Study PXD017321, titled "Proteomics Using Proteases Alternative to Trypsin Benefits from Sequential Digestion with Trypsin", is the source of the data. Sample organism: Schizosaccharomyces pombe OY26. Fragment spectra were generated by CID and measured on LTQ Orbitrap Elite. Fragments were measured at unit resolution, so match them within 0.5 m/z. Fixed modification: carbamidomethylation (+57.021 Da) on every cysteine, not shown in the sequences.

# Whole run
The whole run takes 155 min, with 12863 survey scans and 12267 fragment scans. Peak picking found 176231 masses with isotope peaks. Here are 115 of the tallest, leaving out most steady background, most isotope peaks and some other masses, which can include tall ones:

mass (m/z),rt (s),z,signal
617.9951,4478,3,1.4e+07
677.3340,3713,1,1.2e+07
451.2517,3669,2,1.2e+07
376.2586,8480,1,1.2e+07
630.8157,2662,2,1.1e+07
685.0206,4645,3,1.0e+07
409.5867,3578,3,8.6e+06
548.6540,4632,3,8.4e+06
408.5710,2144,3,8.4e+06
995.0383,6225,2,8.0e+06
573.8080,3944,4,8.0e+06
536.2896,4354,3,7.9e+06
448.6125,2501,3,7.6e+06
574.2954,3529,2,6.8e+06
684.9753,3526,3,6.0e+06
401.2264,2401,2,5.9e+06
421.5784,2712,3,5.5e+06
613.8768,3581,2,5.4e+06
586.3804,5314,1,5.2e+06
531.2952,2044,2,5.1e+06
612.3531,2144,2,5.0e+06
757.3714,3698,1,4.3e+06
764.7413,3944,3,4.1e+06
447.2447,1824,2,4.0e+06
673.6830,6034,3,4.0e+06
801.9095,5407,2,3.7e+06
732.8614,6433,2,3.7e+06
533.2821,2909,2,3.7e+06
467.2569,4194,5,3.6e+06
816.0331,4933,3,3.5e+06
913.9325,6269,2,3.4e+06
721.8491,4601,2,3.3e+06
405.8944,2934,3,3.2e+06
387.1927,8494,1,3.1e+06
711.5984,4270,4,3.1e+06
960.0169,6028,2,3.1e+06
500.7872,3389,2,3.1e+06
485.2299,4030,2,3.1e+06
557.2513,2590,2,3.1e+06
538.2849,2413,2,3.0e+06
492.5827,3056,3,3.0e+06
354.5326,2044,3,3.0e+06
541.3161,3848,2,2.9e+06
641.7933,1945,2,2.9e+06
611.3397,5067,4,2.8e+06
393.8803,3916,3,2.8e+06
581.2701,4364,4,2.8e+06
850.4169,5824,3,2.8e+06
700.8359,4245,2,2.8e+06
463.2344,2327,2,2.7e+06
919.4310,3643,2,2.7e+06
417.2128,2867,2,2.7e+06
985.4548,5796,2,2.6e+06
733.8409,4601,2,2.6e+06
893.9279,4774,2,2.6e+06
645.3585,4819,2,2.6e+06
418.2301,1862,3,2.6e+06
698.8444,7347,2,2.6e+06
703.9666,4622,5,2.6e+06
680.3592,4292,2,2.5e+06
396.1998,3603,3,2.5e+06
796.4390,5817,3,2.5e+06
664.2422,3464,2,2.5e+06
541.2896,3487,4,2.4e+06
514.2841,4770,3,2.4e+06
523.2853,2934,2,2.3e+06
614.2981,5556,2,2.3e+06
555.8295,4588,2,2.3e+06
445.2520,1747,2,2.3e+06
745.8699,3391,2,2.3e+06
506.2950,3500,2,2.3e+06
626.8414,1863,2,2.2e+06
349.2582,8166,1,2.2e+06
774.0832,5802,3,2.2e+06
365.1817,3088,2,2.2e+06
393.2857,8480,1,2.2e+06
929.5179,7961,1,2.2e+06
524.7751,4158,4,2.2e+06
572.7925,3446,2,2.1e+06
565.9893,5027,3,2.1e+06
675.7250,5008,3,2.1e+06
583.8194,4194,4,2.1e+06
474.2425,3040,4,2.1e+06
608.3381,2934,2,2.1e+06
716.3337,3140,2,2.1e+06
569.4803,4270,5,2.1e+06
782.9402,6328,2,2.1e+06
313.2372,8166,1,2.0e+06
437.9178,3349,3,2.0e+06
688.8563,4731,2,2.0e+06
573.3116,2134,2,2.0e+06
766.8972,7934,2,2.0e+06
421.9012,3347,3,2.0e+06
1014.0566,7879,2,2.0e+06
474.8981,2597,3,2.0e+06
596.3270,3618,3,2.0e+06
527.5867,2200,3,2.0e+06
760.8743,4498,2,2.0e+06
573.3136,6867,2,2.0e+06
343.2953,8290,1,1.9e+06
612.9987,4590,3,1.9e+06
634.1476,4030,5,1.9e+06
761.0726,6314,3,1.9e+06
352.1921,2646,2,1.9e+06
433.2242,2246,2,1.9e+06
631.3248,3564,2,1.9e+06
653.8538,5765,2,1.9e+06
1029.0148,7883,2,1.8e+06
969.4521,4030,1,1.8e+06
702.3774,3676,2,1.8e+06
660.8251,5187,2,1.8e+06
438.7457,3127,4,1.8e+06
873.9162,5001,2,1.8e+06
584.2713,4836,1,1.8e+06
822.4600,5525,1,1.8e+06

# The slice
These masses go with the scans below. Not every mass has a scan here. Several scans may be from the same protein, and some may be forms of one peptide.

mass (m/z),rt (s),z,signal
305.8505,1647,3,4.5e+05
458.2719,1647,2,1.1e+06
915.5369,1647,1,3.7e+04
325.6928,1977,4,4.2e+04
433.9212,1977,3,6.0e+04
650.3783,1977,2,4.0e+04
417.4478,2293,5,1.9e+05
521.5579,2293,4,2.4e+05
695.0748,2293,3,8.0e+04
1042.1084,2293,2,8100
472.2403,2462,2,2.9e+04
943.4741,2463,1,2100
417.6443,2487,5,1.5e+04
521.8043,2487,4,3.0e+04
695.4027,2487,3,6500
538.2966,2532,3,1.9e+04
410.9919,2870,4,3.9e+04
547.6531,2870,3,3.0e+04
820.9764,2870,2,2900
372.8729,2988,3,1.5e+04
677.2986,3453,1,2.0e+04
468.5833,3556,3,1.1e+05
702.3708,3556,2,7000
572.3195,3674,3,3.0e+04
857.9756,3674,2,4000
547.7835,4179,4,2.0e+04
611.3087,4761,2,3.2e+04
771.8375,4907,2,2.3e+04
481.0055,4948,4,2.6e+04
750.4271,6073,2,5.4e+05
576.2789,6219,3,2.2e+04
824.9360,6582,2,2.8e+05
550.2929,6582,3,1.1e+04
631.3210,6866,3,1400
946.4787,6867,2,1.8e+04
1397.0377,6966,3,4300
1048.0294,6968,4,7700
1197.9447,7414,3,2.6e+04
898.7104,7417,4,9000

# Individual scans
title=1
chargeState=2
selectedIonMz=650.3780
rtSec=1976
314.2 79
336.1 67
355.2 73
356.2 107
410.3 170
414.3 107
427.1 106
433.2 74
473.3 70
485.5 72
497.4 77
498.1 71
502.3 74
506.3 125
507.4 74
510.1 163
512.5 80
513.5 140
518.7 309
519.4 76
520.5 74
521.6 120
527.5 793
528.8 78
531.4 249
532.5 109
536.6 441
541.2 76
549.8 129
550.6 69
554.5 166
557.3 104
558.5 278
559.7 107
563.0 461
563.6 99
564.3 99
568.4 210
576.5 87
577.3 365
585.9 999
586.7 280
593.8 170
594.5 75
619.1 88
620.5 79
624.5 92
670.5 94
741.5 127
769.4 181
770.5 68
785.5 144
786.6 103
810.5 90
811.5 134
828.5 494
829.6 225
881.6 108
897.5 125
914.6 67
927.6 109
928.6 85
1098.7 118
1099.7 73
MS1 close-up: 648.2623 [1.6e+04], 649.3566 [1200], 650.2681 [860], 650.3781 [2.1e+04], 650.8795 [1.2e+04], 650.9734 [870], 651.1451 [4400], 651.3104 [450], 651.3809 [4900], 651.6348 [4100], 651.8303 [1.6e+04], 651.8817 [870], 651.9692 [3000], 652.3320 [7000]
Assignments: 531.4 = y4; 558.5 = y10^2; 593.8 = y11^2 +A; 356.2 = b4; 769.4 = b8; 897.5 = b9 +K; 527.5 = b10^2 +R; 577.3 = b11^2 +V; 670.5 = y5-17; 927.6 = y8-17; 1098.7 = y10-17; 427.1 = a5; 741.5 = y6-17 or a8; 532.5 = y4 iso1; 770.5 = b8 iso1; 1099.7 = y10-17 iso1
Proposed sequence: IAGNVSARKRVE
How sure: 0.98

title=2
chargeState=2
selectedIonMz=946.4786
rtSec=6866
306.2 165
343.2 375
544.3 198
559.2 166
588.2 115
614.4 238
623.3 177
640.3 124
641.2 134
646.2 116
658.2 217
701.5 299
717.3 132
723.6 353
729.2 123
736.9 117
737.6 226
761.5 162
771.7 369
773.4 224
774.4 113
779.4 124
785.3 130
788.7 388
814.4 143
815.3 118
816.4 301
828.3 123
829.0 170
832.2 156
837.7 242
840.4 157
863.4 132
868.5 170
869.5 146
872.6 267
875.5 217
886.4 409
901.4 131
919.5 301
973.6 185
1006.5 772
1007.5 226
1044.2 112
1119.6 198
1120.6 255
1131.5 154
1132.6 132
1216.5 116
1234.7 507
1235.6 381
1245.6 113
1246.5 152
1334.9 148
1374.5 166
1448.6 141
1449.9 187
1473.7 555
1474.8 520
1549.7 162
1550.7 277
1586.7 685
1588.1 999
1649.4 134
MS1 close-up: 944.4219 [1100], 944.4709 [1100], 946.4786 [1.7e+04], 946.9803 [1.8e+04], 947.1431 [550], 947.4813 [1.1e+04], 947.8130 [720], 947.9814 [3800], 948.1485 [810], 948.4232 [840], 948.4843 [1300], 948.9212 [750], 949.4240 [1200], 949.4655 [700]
Assignments: 306.2 = y3 +SSL; 761.5 = y7; 919.5 = y9 +SA; 1006.5 = y10 +S; 1119.6 = y11 +I; 1234.7 = y12 +D; 1549.7 = y15 +TDV; 343.2 = b3 +NEV; 559.2 = b5 +TD; 658.2 = b6 +V; 773.4 = b7 +D; 886.4 = b8 +I; 1131.5 = b11 +SSA; 1246.5 = b12 +D; 1374.5 = b13 +K; 1473.7 = b14 +V; 1586.7 = b15 +L; 814.4 = y8-18; 640.3 = b6-18; 641.2 = b6-17; 868.5 = b8-18; 774.4 = b7 iso1; 1007.5 = y10 iso1; 1132.6 = b11 iso1; 1235.6 = y12 iso1; 1474.8 = b14 iso1
Proposed sequence: NEVTDVDISSADKVLSSL
How sure: 0.99

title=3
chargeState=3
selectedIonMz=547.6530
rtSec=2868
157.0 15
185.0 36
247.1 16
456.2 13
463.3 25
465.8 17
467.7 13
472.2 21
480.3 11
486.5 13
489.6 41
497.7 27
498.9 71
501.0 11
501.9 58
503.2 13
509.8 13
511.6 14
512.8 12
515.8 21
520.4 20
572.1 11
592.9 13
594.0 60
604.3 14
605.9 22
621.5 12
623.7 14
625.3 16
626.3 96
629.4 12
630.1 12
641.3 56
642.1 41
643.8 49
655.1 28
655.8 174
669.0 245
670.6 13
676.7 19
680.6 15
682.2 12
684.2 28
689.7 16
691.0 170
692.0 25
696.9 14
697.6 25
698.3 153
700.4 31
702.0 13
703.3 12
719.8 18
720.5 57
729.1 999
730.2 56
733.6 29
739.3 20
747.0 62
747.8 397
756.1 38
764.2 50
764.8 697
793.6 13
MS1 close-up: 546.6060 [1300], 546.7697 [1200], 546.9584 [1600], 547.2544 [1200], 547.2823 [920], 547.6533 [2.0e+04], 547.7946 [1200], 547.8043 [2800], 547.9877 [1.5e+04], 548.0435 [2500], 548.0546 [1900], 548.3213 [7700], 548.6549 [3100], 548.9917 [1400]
Against scan 1, the neutral mass is about 341.20 Da heavier. Shifted by that mass, divided by the ion's charge: that scan's b10^2 to 698.3 (b13^2 here), b11^2 to 747.8 (b14^2 here), y10^2 to 729.1 (y13^2 here), y11^2 to 764.8 (y14^2 here).
Assignments: 594.0 = y10^2; 700.4 = y12^2 +NV; 729.1 = y13^2 +G; 764.8 = y14^2 +A; 185.0 = b2 +IA; 641.3 = b12^2; 698.3 = b13^2 +I; 747.8 = b14^2 +V
Proposed sequence: IAGNVSARKRVEIVE
How sure: 0.99

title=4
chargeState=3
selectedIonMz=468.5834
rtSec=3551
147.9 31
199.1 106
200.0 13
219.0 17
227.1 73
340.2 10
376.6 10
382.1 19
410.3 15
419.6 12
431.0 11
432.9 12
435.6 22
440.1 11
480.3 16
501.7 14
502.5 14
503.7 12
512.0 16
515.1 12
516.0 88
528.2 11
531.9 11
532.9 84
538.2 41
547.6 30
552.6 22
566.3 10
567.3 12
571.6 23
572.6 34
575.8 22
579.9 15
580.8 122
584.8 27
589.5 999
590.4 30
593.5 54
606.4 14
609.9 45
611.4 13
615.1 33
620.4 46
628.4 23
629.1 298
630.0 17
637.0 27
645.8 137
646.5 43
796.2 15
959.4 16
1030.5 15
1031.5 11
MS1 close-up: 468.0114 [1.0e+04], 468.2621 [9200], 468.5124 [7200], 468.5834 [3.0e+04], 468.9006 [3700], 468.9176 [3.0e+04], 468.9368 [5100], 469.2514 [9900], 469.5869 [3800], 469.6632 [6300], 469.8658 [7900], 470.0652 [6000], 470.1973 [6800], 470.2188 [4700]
Assignments: 147.9 = y1 +E; 532.9 = y9^2; 589.5 = y10^2 +L; 645.8 = y11^2 +L; 227.1 = b2 +LL; 593.5 = b10^2; 629.1 = b11^2 +A; 637.0 = y11-18^2; 199.1 = a2; 580.8 = y10-17^2 or y10-18^2
Proposed sequence: LLLMHNKTYAAE
How sure: 0.98

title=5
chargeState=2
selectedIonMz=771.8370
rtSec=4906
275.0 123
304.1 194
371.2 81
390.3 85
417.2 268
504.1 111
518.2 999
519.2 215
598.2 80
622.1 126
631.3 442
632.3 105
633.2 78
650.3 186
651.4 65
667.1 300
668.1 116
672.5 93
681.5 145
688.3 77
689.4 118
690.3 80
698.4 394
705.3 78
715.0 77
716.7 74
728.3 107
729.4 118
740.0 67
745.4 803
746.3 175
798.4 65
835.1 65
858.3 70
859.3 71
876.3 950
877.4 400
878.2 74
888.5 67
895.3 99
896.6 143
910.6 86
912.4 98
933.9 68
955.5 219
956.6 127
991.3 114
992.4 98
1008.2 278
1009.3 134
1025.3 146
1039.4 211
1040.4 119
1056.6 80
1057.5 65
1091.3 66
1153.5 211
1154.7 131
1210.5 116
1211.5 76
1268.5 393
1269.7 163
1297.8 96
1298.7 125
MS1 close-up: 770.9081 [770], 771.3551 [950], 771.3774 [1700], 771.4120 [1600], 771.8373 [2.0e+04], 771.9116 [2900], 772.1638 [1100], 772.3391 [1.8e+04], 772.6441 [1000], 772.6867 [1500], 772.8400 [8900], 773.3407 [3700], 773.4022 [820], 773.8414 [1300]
Assignments: 304.1 = y2 +RE; 417.2 = y3 +L; 518.2 = y4 +T; 631.3 = y5 +L; 745.4 = y6 +N; 876.3 = y7 +M; 1039.4 = y8 +Y; 1153.5 = y9 +N; 1268.5 = y10 +D; 715.0 = y11^2 +C; 275.0 = b2 +NC; 504.1 = b4 +DN; 667.1 = b5 +Y; 798.4 = b6 +M; 1025.3 = b8 +NL; 698.4 = b11^2 +TLR; 728.3 = y6-17; 858.3 = y7-18; 859.3 = y7-17; 895.3 = b7-17; 1008.2 = b8-17; 519.2 = y4 iso1; 632.3 = y5 iso1; 668.1 = b5 iso1; 746.3 = y6 iso1; 877.4 = y7 iso1; 1009.3 = b8-17 iso1; 1040.4 = y8 iso1; 1154.7 = y9 iso1; 1269.7 = y10 iso1
Proposed sequence: NCDNYMNLTLRE
How sure: 0.99

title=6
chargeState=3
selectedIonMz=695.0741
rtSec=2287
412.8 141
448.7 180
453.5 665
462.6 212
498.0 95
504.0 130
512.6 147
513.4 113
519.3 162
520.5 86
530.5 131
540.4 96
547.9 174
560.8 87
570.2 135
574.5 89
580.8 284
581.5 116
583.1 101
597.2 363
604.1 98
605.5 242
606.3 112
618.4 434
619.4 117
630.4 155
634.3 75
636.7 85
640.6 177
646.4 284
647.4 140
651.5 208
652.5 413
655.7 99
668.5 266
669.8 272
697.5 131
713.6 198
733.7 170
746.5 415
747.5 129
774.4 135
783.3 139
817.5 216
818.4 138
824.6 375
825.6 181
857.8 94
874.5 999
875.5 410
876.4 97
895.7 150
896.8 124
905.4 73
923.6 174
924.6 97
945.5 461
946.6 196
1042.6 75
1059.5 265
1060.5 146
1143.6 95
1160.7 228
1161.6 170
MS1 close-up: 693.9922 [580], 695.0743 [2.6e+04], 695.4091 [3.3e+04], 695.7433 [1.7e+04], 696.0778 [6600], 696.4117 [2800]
Assignments: 519.3 = y4; 618.4 = y5 +V; 746.5 = y6 +K; 817.5 = y7 +A; 874.5 = y8 +G; 945.5 = y9 +A; 1059.5 = y10 +N; 530.5 = y10^2; 1160.7 = y11 +T; 580.8 = y11^2; 630.4 = y12^2 +V; 652.5 = y19^3; 540.4 = b5; 597.2 = b6 +G; 824.6 = b8 +VK; 412.8 = b8^2; 923.6 = b9 +V; 570.2 = b11^2 +TN; 605.5 = b12^2 +A; 634.3 = b13^2 +G; 733.7 = b15^2 +AK; 1042.6 = y10-17; 1143.6 = y11-17; 668.5 = a7; 895.7 = a9 or b18-18^2; 619.4 = y5 iso1; 747.5 = y6 iso1; 818.4 = y7 iso1; 825.6 = b8 iso1; 875.5 = y8 iso1; 924.6 = b9 iso1; 946.6 = y9 iso1; 1060.5 = y10 iso1; 1161.6 = y11 iso1
Proposed sequence: KARALGVKVTNAGAKVRSQE
How sure: 0.99

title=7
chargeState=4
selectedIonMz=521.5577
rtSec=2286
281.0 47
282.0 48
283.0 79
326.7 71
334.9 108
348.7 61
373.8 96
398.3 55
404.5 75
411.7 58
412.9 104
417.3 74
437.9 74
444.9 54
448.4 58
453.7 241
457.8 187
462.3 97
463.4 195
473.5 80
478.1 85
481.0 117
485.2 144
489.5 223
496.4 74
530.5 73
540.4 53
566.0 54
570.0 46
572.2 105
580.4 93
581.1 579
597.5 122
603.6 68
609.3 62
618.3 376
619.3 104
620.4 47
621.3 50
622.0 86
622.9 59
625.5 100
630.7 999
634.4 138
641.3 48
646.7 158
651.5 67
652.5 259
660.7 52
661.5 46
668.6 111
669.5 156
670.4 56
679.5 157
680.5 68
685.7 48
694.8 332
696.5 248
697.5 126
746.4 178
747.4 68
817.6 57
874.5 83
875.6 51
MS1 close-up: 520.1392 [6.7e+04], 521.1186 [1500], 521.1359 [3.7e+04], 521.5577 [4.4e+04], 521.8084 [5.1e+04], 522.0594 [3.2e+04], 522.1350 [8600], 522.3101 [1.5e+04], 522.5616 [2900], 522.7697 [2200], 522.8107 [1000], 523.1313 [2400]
The same neutral mass as scan 6, at another charge and at about the same time. Shared peaks include scan 6's b13^2, y5, y6, y8, y10^2, y11^2, y12^2 and y19^3.
Assignments: 618.3 = y5; 746.4 = y6 +K; 373.8 = y6^2; 874.5 = y8 +GA; 530.5 = y10^2 +NA; 581.1 = y11^2 +T; 630.7 = y12^2 +V; 694.8 = y13^2 +K; 463.4 = y13^3; 652.5 = y19^3; 540.4 = b5; 597.5 = b6 +G; 696.5 = b7 +V; 412.9 = b8^2 +K; 462.3 = b9^2 +V; 570.0 = b11^2 +TN; 634.4 = b13^2 +AG; 669.5 = b14^2 +A; 489.5 = b15^3 +K; 580.4 = b6-17; 679.5 = b7-17; 619.3 = y5 iso1; 680.5 = b7-17 iso1; 697.5 = b7 iso1; 747.4 = y6 iso1; 875.6 = y8 iso1
Proposed sequence: KARALGVKVTNAGAKVRSQE
How sure: 0.99

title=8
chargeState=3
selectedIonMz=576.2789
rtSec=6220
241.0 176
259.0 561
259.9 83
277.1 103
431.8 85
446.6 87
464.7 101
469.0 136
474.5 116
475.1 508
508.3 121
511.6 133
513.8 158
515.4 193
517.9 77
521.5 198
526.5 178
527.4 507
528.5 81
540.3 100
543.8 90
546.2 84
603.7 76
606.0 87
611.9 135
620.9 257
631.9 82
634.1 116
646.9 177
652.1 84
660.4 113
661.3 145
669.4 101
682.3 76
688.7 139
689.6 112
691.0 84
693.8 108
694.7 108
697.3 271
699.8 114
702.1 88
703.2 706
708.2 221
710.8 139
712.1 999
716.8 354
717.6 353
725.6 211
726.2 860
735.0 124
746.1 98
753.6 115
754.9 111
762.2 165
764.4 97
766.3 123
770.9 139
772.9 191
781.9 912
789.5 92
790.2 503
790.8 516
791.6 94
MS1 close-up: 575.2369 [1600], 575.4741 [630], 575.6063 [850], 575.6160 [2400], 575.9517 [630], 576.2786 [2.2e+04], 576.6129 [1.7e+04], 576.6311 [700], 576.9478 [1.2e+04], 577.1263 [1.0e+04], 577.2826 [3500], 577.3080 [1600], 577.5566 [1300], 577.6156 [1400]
Assignments: -
Proposed sequence: none found

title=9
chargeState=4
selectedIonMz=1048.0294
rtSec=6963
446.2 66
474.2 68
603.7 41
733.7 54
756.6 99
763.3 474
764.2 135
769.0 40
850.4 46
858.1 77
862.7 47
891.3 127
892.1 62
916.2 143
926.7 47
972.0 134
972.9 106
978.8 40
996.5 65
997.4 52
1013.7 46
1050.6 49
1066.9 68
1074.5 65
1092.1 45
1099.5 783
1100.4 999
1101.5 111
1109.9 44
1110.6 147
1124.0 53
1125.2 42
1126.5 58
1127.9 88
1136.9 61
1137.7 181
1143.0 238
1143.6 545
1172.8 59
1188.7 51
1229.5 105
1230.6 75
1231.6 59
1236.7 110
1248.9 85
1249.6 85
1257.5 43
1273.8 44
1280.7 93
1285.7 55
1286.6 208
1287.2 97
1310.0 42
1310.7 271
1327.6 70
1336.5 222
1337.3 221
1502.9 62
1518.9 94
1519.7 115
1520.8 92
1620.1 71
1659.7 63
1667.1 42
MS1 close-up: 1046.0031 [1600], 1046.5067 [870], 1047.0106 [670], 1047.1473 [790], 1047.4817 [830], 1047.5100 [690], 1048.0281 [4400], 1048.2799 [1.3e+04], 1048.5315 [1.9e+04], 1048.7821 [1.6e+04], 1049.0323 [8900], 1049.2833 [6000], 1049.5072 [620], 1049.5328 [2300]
Assignments: 446.2 = y4; 763.3 = y7 +PGY; 1518.9 = y14; 972.0 = b17^2; 1099.5 = b20^2 +VGV; 1285.7 = b24^2; 1336.5 = b25^2 +T; 891.3 = b25^3; 1143.0 = b32^3; 1248.9 = b35^3 +PGY; 1286.6 = b36^3 +I; 764.2 = y7 iso1
Proposed sequence: NKPEEVVEFPSQGKFIIVGVPGAFTPPCSSQVPGYIANE
How sure: 0.90

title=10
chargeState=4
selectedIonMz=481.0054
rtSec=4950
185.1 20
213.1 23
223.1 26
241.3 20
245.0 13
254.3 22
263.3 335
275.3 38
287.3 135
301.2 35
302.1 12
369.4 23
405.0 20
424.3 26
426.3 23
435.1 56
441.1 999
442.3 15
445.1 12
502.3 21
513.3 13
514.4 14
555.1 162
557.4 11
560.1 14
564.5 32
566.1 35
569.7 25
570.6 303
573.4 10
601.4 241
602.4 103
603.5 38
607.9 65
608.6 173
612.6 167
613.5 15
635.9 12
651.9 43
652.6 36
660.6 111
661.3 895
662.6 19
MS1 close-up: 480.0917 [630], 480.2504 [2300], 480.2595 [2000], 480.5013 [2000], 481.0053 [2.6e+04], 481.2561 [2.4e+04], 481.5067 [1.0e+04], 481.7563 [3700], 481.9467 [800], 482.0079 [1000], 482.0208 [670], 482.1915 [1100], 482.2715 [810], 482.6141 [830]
Assignments: 661.3 = y5; 555.1 = y9^2; 612.6 = y10^2 +D; 660.6 = y11^2 +P; 441.1 = y11^3; 570.6 = y14^3 +RTM; 213.1 = b2 +VI; 369.4 = b3 +R; 601.4 = b5 +TM; 301.2 = b5^2; 602.4 = b5 iso1
Proposed sequence: VIRTMPDGDKFFRLPE
How sure: 0.99

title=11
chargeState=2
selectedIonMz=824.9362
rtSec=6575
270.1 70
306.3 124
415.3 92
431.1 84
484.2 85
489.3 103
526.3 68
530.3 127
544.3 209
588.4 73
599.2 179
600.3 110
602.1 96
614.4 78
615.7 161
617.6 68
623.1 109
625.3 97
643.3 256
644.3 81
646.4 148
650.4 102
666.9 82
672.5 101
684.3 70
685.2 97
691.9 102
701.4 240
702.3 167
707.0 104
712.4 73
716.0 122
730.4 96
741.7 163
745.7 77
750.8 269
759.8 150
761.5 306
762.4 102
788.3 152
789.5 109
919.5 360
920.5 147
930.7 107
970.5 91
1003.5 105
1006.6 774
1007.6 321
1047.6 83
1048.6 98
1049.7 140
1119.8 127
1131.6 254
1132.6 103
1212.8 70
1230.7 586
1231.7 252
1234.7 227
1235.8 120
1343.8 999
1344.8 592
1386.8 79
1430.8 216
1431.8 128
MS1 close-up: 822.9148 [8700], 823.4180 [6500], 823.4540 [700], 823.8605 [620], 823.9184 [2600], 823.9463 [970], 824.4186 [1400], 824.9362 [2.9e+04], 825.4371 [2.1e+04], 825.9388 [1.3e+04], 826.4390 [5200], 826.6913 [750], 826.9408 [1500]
Compared with scan 2, this peptide measures about 243.08 Da lighter. Recurring here: scan 2's y3, y7, y9, y10, y11 and y12. Shifted by that mass: that scan's b6 to 415.3 (b4 here), b7 to 530.3 (b5 here), b8 to 643.3 (b6 here), b12 to 1003.5 (b10 here), b13 to 1131.6 (b11 here).
Assignments: 306.3 = y3 +SSL; 646.4 = y6 +KVL; 761.5 = y7 +D; 919.5 = y9 +SA; 1006.6 = y10 +S; 1119.8 = y11 +I; 1234.7 = y12 +D; 415.3 = b4; 530.3 = b5 +D; 643.3 = b6 +I; 730.4 = b7 +S; 1003.5 = b10 +SAD; 1131.6 = b11 +K; 1230.7 = b12 +V; 1343.8 = b13 +L; 672.5 = b13^2; 1430.8 = b14 +S; 625.3 = b6-18; 712.4 = b7-18; 1212.8 = b12-18; 716.0 = b14^2 or y14-18^2; 644.3 = b6 iso1; 762.4 = y7 iso1; 920.5 = y9 iso1; 1007.6 = y10 iso1; 1132.6 = b11 iso1; 1231.7 = b12 iso1; 1235.8 = y12 iso1; 1344.8 = b13 iso1
Proposed sequence: VTDVDISSADKVLSSL
How sure: 0.99

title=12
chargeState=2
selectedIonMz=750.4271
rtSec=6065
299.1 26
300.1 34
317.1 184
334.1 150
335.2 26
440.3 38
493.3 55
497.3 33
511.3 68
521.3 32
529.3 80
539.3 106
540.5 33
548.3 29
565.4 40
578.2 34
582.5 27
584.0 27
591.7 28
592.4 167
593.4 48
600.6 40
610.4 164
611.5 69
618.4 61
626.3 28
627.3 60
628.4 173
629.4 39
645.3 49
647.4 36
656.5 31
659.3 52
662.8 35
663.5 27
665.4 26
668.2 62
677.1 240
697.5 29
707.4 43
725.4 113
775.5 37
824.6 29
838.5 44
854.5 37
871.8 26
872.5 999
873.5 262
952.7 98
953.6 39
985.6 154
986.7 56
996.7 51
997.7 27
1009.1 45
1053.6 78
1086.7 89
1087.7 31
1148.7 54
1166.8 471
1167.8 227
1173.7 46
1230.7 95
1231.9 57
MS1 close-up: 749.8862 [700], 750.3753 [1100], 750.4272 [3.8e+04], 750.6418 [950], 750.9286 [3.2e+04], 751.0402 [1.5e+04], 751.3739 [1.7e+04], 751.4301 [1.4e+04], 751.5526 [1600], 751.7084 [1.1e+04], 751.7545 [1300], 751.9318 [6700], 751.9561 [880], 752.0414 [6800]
Assignments: 334.1 = y2 +WE; 548.3 = y4 +TL; 647.4 = y5 +V; 775.5 = y6 +K; 872.5 = y7 +P; 985.6 = y8 +L; 493.3 = y8^2; 1086.7 = y9 +T; 1173.7 = y10 +S; 1230.7 = y11 +G; 665.4 = y12^2 +V; 628.4 = b7; 725.4 = b8 +P; 952.7 = b10 +KV; 1053.6 = b11 +T; 1166.8 = b12 +L; 677.1 = b13^2 +W; 854.5 = y7-18; 497.3 = b6-18; 610.4 = b7-18; 707.4 = b8-18; 1148.7 = b12-18; 697.5 = a8; 611.5 = b7-18 iso1; 873.5 = y7 iso1; 953.6 = b10 iso1; 986.7 = y8 iso1; 1087.7 = y9 iso1; 1167.8 = b12 iso1; 1231.9 = y11 iso1
Proposed sequence: VAVGSTLPKVTLWE
How sure: 0.99

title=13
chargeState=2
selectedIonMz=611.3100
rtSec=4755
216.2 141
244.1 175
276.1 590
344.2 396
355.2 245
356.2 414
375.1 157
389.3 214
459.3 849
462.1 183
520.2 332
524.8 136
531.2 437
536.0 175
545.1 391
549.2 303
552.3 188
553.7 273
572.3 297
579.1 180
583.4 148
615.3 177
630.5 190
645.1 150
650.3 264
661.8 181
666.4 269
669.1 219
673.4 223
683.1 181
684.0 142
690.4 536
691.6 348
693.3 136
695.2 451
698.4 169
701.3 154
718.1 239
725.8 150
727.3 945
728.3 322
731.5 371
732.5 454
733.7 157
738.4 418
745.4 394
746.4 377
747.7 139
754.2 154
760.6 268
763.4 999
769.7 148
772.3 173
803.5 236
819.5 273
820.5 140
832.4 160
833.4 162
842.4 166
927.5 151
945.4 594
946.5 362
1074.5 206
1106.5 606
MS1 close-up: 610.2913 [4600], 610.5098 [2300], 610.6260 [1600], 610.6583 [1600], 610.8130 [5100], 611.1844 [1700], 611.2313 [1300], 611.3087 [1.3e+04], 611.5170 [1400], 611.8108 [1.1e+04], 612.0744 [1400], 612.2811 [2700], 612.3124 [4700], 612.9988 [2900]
Assignments: 244.1 = y2 +QP; 459.3 = y4 +SQ; 572.3 = y5 +I; 673.4 = y6 +T; 462.1 = b4; 549.2 = b5 +S; 650.3 = b6 +T; 763.4 = b7 +I; 1106.5 = b10 +SQQ; 531.2 = b5-18; 745.4 = b7-18; 832.4 = b8-18; 833.4 = b8-17
Proposed sequence: LSNFSTISQQP
How sure: 0.99

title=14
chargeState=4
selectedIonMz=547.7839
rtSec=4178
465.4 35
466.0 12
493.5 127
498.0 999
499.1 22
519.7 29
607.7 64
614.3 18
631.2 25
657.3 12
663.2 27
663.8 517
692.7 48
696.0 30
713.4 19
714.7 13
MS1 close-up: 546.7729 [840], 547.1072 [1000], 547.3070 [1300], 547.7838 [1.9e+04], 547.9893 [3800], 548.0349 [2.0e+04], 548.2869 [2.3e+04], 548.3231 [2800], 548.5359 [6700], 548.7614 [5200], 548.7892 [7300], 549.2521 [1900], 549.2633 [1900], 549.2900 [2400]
Assignments: 663.8 = y11^2
Proposed sequence: ISPAGPTHTWLVRDGTITHE
How sure: 0.90

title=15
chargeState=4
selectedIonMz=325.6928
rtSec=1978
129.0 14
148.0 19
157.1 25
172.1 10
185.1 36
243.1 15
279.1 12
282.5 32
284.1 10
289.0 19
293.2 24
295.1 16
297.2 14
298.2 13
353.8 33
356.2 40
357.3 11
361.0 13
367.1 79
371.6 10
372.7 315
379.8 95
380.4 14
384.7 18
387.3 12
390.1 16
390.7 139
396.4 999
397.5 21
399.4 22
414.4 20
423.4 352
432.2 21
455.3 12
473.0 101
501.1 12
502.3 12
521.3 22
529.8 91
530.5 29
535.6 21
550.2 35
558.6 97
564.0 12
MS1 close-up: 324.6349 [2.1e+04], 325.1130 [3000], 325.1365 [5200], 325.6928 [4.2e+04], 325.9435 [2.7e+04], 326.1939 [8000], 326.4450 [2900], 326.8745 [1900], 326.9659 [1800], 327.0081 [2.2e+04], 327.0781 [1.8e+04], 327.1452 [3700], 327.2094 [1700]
Compared with scan 3, the neutral mass is about 341.20 Da lighter. Shared peaks include that scan's b2. Moved by the same mass, divided by the ion's charge: scan 3's y10^2 to 423.4 (y7^2 here), y12^2 to 529.8 (y9^2 here), y13^2 to 558.6 (y10^2 here).
Assignments: 379.8 = y6^2; 423.4 = y7^2 +S; 473.0 = y8^2 +V; 529.8 = y9^2 +N; 558.6 = y10^2 +G; 372.7 = y10^3; 396.4 = y11^3 +A; 185.1 = b2 +IA; 356.2 = b4 +GN; 157.1 = a2; 357.3 = b4 iso1
Proposed sequence: IAGNVSARKRVE
How sure: 0.95

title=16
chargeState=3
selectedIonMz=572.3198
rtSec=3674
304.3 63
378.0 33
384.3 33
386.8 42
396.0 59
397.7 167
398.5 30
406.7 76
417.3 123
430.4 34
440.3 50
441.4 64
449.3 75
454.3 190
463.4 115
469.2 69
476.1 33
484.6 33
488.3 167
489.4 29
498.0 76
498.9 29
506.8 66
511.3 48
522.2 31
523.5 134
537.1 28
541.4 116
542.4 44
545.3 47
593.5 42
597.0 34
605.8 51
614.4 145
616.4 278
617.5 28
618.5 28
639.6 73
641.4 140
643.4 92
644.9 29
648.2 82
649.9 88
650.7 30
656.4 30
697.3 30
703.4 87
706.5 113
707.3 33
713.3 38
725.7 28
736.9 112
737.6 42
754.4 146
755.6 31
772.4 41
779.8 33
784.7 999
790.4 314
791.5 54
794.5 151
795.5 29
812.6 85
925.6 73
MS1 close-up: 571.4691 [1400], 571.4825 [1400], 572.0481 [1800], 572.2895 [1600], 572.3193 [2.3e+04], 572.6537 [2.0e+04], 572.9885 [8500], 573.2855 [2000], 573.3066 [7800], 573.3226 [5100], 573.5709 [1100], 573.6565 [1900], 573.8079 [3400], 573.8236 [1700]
Assignments: 417.3 = y3 +LRE; 488.3 = y4 +A; 616.4 = y6 +GA; 703.4 = y7 +S; 790.4 = y8 +S; 812.6 = b8; 925.6 = b9 +I; 463.4 = b9^2; 614.4 = b13^2; 649.9 = b14^2 +A; 706.5 = b15^2 +L; 784.7 = b16^2 +R; 523.5 = b16^3; 794.5 = b8-18; 397.7 = b8-18^2; 454.3 = b9-18^2; 541.4 = b11-18^2 or y5-18; 489.4 = y4 iso1; 617.5 = y6 iso1; 791.5 = y8 iso1
Proposed sequence: GVKIAQQSISSGAALRE
How sure: 0.99

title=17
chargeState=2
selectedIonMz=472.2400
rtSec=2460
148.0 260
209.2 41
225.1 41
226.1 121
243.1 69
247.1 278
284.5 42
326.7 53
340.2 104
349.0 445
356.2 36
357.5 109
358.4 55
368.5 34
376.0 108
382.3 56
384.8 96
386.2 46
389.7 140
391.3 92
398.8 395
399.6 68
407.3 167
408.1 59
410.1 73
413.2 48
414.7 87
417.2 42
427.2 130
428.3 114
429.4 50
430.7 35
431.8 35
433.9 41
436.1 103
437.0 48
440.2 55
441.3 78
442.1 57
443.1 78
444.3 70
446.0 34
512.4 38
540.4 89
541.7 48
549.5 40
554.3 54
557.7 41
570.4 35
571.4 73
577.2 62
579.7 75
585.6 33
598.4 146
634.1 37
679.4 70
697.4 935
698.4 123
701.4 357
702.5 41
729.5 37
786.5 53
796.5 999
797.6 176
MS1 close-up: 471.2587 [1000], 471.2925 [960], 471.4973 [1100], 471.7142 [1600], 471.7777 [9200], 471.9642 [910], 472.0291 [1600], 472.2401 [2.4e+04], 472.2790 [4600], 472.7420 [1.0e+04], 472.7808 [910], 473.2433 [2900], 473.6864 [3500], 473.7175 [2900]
Assignments: 148.0 = y1 +E; 247.1 = y2 +V; 701.4 = y6; 243.1 = b2 +NK; 340.2 = b3 +P; 598.4 = b5 +EE; 697.4 = b6 +V; 796.5 = b7 +V; 398.8 = b7^2; 225.1 = b2-18; 226.1 = b2-17; 679.4 = b6-18; 441.3 = a4; 698.4 = b6 iso1; 702.5 = y6 iso1; 797.6 = b7 iso1
Proposed sequence: NKPEEVVE
How sure: 0.90

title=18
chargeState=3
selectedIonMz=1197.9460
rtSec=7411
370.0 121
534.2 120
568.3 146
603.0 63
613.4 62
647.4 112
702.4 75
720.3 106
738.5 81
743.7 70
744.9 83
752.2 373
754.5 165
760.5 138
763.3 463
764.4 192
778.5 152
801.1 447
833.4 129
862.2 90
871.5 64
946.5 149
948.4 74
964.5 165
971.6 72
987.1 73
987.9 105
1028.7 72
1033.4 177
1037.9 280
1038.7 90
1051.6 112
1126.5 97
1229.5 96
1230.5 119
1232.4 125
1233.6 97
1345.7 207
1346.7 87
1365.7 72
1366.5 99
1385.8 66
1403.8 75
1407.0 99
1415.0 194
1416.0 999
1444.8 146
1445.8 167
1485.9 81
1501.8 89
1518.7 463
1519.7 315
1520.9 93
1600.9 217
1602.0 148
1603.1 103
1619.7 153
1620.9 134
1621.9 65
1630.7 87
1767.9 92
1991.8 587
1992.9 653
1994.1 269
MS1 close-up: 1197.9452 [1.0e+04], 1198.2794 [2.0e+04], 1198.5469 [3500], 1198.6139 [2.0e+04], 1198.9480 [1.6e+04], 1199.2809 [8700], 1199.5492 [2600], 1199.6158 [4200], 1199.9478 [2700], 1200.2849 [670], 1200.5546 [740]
Relative to scan 9, this peptide measures about 597.27 Da lighter. Shared peaks include that scan's y7 and y14. Shifted by that mass, divided by the ion's charge: that scan's b20^2 to 801.1 (b15^2 here), b24^2 to 987.1 (b19^2 here), b25^2 to 1037.9 (b20^2 here).
Assignments: 763.3 = y7; 862.2 = y8 +V; 1518.7 = y14; 1619.7 = y15 +T; 1991.8 = y19; 1345.7 = b12; 1444.8 = b13 +V; 1501.8 = b14 +G; 1600.9 = b15 +V; 801.1 = b15^2; 987.1 = b19^2; 1037.9 = b20^2 +T; 1415.0 = b27^2; 1630.7 = b31^2; 1028.7 = b20-18^2; 764.4 = y7 iso1; 1346.7 = b12 iso1; 1519.7 = y14 iso1; 1602.0 = b15 iso1; 1620.9 = y15 iso1; 1992.9 = y19 iso1
Proposed sequence: VVEFPSQGKFIIVGVPGAFTPPCSSQVPGYIANE
How sure: 0.90

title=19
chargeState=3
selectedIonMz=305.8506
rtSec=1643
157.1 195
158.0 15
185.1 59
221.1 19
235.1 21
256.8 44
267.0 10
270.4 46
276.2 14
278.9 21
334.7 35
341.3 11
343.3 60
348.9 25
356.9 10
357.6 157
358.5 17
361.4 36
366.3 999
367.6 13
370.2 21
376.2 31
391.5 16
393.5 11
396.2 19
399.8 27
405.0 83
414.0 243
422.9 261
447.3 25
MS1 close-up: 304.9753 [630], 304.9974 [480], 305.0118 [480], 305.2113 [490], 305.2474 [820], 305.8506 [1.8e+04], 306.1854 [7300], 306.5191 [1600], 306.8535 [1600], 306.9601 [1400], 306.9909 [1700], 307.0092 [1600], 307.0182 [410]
Assignments: 376.2 = y4; 447.3 = y5 +A; 366.3 = y7^2 +RQ; 422.9 = y8^2 +I; 185.1 = b2 +AI; 334.7 = b6^2; 405.0 = b8-18^2; 157.1 = a2; 357.6 = y7-18^2 or y7-17^2; 414.0 = b8^2 or y8-18^2
Proposed sequence: AIRQAKASA
How sure: 0.99

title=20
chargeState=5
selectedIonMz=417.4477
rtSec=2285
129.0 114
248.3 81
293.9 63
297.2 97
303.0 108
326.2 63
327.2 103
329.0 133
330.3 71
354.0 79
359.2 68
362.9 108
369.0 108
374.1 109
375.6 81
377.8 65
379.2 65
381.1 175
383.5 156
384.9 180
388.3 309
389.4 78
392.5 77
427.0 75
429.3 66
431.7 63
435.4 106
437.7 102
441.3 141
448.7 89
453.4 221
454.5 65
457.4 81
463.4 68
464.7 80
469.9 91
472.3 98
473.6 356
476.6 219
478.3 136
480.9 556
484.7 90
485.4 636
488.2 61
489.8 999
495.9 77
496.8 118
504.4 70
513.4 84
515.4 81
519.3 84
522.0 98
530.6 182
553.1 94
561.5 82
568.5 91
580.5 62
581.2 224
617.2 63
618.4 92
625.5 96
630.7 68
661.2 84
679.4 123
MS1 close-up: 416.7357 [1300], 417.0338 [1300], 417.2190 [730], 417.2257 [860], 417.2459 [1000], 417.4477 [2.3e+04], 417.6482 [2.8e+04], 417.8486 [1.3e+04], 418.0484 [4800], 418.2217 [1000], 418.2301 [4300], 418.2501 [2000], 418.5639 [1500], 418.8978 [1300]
The same neutral mass as scan 7, in a different charge state and at about the same time. The peaks in common include that scan's y5, y10^2 and y11^2.
Assignments: 519.3 = y4; 618.4 = y5 +V; 473.6 = y9^2; 530.6 = y10^2 +N; 581.2 = y11^2 +T; 679.4 = b7-17
Proposed sequence: KARALGVKVTNAGAKVRSQE
How sure: 0.99

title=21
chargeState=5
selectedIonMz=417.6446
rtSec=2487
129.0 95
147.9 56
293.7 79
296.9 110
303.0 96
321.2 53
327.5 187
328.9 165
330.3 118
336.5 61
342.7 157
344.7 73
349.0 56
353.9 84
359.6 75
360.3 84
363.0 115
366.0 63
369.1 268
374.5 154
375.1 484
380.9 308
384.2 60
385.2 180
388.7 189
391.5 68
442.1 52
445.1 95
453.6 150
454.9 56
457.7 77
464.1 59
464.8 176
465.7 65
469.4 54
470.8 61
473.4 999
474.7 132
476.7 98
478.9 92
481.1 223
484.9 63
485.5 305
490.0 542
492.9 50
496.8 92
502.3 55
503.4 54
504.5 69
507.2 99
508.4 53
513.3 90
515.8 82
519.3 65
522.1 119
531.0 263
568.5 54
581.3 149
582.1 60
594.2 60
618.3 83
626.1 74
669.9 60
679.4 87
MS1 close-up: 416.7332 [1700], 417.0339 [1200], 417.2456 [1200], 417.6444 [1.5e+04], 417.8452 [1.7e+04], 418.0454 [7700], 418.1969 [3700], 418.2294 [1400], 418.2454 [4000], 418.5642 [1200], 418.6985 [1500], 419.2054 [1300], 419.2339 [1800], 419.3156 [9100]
Relative to scan 20, this peptide measures about 0.98 Da heavier. The peaks in common include scan 20's y4, y5, y9^2, y10^2 and y11^2.
Assignments: 147.9 = y1 +E; 363.0 = y3 +SQ; 519.3 = y4 +R; 618.3 = y5 +V; 473.4 = y9^2; 531.0 = y10^2 +N[Deamidated]; 581.3 = y11^2 +T; 496.8 = y14^3 +VKV; 515.8 = y15^3 +G; 513.3 = b10^2; 380.9 = b11^3 +N[Deamidated]; 669.9 = b14^2 +AGA; 490.0 = b15^3 +K; 502.3 = y4-17; 679.4 = b7-17
Proposed sequence: KARALGVKVTN[Deamidated]AGAKVRSQE
How sure: 0.95

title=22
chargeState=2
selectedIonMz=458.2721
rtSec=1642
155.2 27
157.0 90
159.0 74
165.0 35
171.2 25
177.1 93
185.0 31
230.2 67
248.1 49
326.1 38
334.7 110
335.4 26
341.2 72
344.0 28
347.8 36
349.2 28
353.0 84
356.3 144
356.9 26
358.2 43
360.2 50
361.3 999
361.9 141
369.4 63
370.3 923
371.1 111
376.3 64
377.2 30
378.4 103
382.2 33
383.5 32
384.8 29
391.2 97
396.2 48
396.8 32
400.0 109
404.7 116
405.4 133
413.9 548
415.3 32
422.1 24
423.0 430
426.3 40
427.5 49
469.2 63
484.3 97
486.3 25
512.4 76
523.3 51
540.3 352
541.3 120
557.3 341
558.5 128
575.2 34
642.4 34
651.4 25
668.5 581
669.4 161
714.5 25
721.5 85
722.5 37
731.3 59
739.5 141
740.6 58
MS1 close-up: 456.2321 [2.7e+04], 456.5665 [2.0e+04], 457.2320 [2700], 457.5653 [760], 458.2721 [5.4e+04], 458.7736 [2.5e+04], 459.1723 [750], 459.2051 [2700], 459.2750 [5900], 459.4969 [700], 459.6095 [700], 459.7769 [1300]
The same neutral mass as scan 19, in a different charge state and at about the same time. Shared peaks include that scan's b2, y4 and y8^2.
Assignments: 177.1 = y2 +SA; 248.1 = y3 +A; 376.3 = y4 +K; 731.3 = y7 +RQA; 423.0 = y8^2 +I; 185.0 = b2 +AI; 341.2 = b3 +R; 469.2 = b4 +Q; 540.3 = b5 +A; 668.5 = b6 +K; 739.5 = b7 +A; 370.3 = b7^2; 230.2 = y3-18; 358.2 = y4-18; 714.5 = y7-17; 523.3 = b5-17; 651.4 = b6-17; 721.5 = b7-18; 157.0 = a2; 413.9 = b8^2 or y8-18^2; 541.3 = b5 iso1; 669.4 = b6 iso1; 740.6 = b7 iso1
Proposed sequence: AIRQAKASA
How sure: 0.99

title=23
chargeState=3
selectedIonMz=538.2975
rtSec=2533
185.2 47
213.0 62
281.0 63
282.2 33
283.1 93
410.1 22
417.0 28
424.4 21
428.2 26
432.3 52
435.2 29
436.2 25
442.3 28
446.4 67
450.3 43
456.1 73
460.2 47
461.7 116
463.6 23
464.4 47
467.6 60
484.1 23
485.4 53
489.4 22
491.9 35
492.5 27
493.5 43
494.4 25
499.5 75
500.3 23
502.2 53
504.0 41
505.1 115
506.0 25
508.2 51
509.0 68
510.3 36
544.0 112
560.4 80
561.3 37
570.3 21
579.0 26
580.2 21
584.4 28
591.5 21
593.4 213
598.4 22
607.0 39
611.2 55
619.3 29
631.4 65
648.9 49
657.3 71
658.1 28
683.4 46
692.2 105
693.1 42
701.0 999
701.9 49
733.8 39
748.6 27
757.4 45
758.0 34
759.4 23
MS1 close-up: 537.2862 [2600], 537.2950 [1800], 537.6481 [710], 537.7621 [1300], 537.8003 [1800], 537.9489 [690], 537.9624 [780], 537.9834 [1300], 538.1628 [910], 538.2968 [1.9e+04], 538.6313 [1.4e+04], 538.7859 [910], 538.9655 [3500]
Assignments: 432.3 = y3 +QRE; 560.4 = y4 +Q; 631.4 = y5 +A; 759.4 = y6 +Q; 544.0 = y9^2 +AKQ; 593.4 = y10^2 +V; 701.0 = y12^2 +SQ; 598.4 = b6; 692.2 = y12-18^2; 461.7 = y12-18^3; 283.1 = b3-17; 561.3 = y4 iso1
Proposed sequence: VLSQVAKQQAQQRE
How sure: 0.99

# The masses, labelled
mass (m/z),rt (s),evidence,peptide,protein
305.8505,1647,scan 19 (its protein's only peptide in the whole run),AIRQAKASA,rpl29 (rests on one peptide)
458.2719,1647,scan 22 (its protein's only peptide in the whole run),AIRQAKASA,rpl29 (rests on one peptide)
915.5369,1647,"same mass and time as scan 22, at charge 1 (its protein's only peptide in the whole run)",AIRQAKASA,rpl29 (rests on one peptide)
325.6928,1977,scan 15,IAGNVSARKRVE,rpl3202
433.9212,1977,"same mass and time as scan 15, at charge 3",IAGNVSARKRVE,rpl3202
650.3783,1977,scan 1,IAGNVSARKRVE,rpl3202
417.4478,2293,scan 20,KARALGVKVTNAGAKVRSQE,rpl3202 (or a close relative)
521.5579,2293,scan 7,KARALGVKVTNAGAKVRSQE,rpl3202 (or a close relative)
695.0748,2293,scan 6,KARALGVKVTNAGAKVRSQE,rpl3202 (or a close relative)
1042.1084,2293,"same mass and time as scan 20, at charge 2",KARALGVKVTNAGAKVRSQE,rpl3202 (or a close relative)
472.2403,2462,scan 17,NKPEEVVE,pmp20
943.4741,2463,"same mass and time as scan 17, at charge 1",NKPEEVVE,pmp20
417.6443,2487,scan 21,KARALGVKVTN[Deamidated]AGAKVRSQE,rpl3202 (or a close relative)
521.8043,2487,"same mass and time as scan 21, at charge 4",KARALGVKVTN[Deamidated]AGAKVRSQE,rpl3202 (or a close relative)
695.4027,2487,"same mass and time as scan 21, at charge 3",KARALGVKVTN[Deamidated]AGAKVRSQE,rpl3202 (or a close relative)
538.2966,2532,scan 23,VLSQVAKQQAQQRE,lsm4
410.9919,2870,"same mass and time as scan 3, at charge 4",IAGNVSARKRVEIVE,rpl3202
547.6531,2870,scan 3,IAGNVSARKRVEIVE,rpl3202
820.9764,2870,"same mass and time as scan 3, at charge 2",IAGNVSARKRVEIVE,rpl3202
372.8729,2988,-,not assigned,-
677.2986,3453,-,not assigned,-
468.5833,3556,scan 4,LLLMHNKTYAAE,rpl3202 (or a close relative)
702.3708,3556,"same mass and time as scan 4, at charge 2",LLLMHNKTYAAE,rpl3202 (or a close relative)
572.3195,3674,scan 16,GVKIAQQSISSGAALRE,trp4
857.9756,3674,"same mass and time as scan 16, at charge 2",GVKIAQQSISSGAALRE,trp4
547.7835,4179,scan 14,ISPAGPTHTWLVRDGTITHE,trp4
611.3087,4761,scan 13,LSNFSTISQQP,trp4
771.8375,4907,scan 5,NCDNYMNLTLRE,lsm4
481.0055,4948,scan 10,VIRTMPDGDKFFRLPE,lsm4
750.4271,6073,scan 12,VAVGSTLPKVTLWE,pmp20
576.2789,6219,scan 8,not assigned,-
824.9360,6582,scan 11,VTDVDISSADKVLSSL,pmp20
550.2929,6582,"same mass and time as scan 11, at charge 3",VTDVDISSADKVLSSL,pmp20
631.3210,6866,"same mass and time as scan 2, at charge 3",NEVTDVDISSADKVLSSL,pmp20
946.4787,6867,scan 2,NEVTDVDISSADKVLSSL,pmp20
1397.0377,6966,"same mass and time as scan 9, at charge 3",NKPEEVVEFPSQGKFIIVGVPGAFTPPCSSQVPGYIANE,pmp20
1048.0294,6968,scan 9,NKPEEVVEFPSQGKFIIVGVPGAFTPPCSSQVPGYIANE,pmp20
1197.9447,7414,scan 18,VVEFPSQGKFIIVGVPGAFTPPCSSQVPGYIANE,pmp20
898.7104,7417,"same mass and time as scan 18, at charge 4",VVEFPSQGKFIIVGVPGAFTPPCSSQVPGYIANE,pmp20

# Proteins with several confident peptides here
- Scans 1, 3, 4, 6, 7, 15, 20 and 21: 4 peptides of Large ribosomal subunit protein eL32A (rpl3202, P79015). These scans cover residues 81-127 of its 127 residues. 2 of the peptides could also come from a close relative.
- Scans 2, 9, 11, 12, 17 and 18: 6 peptides of Peroxisomal membrane associated protein 20 (pmp20, O14313). These scans cover residues 2-54 and 139-156 of its 156 residues.
- Scans 5, 10 and 23: 3 peptides of LSM complex subunit lsm4 (lsm4, O14352). These scans cover residues 31-58 and 75-88 of its 121 residues.
- Scans 13, 14 and 16: 3 peptides of Anthranilate phosphoribosyltransferase (trp4, O60122). These scans cover residues 241-260 and 327-354 of its 354 residues.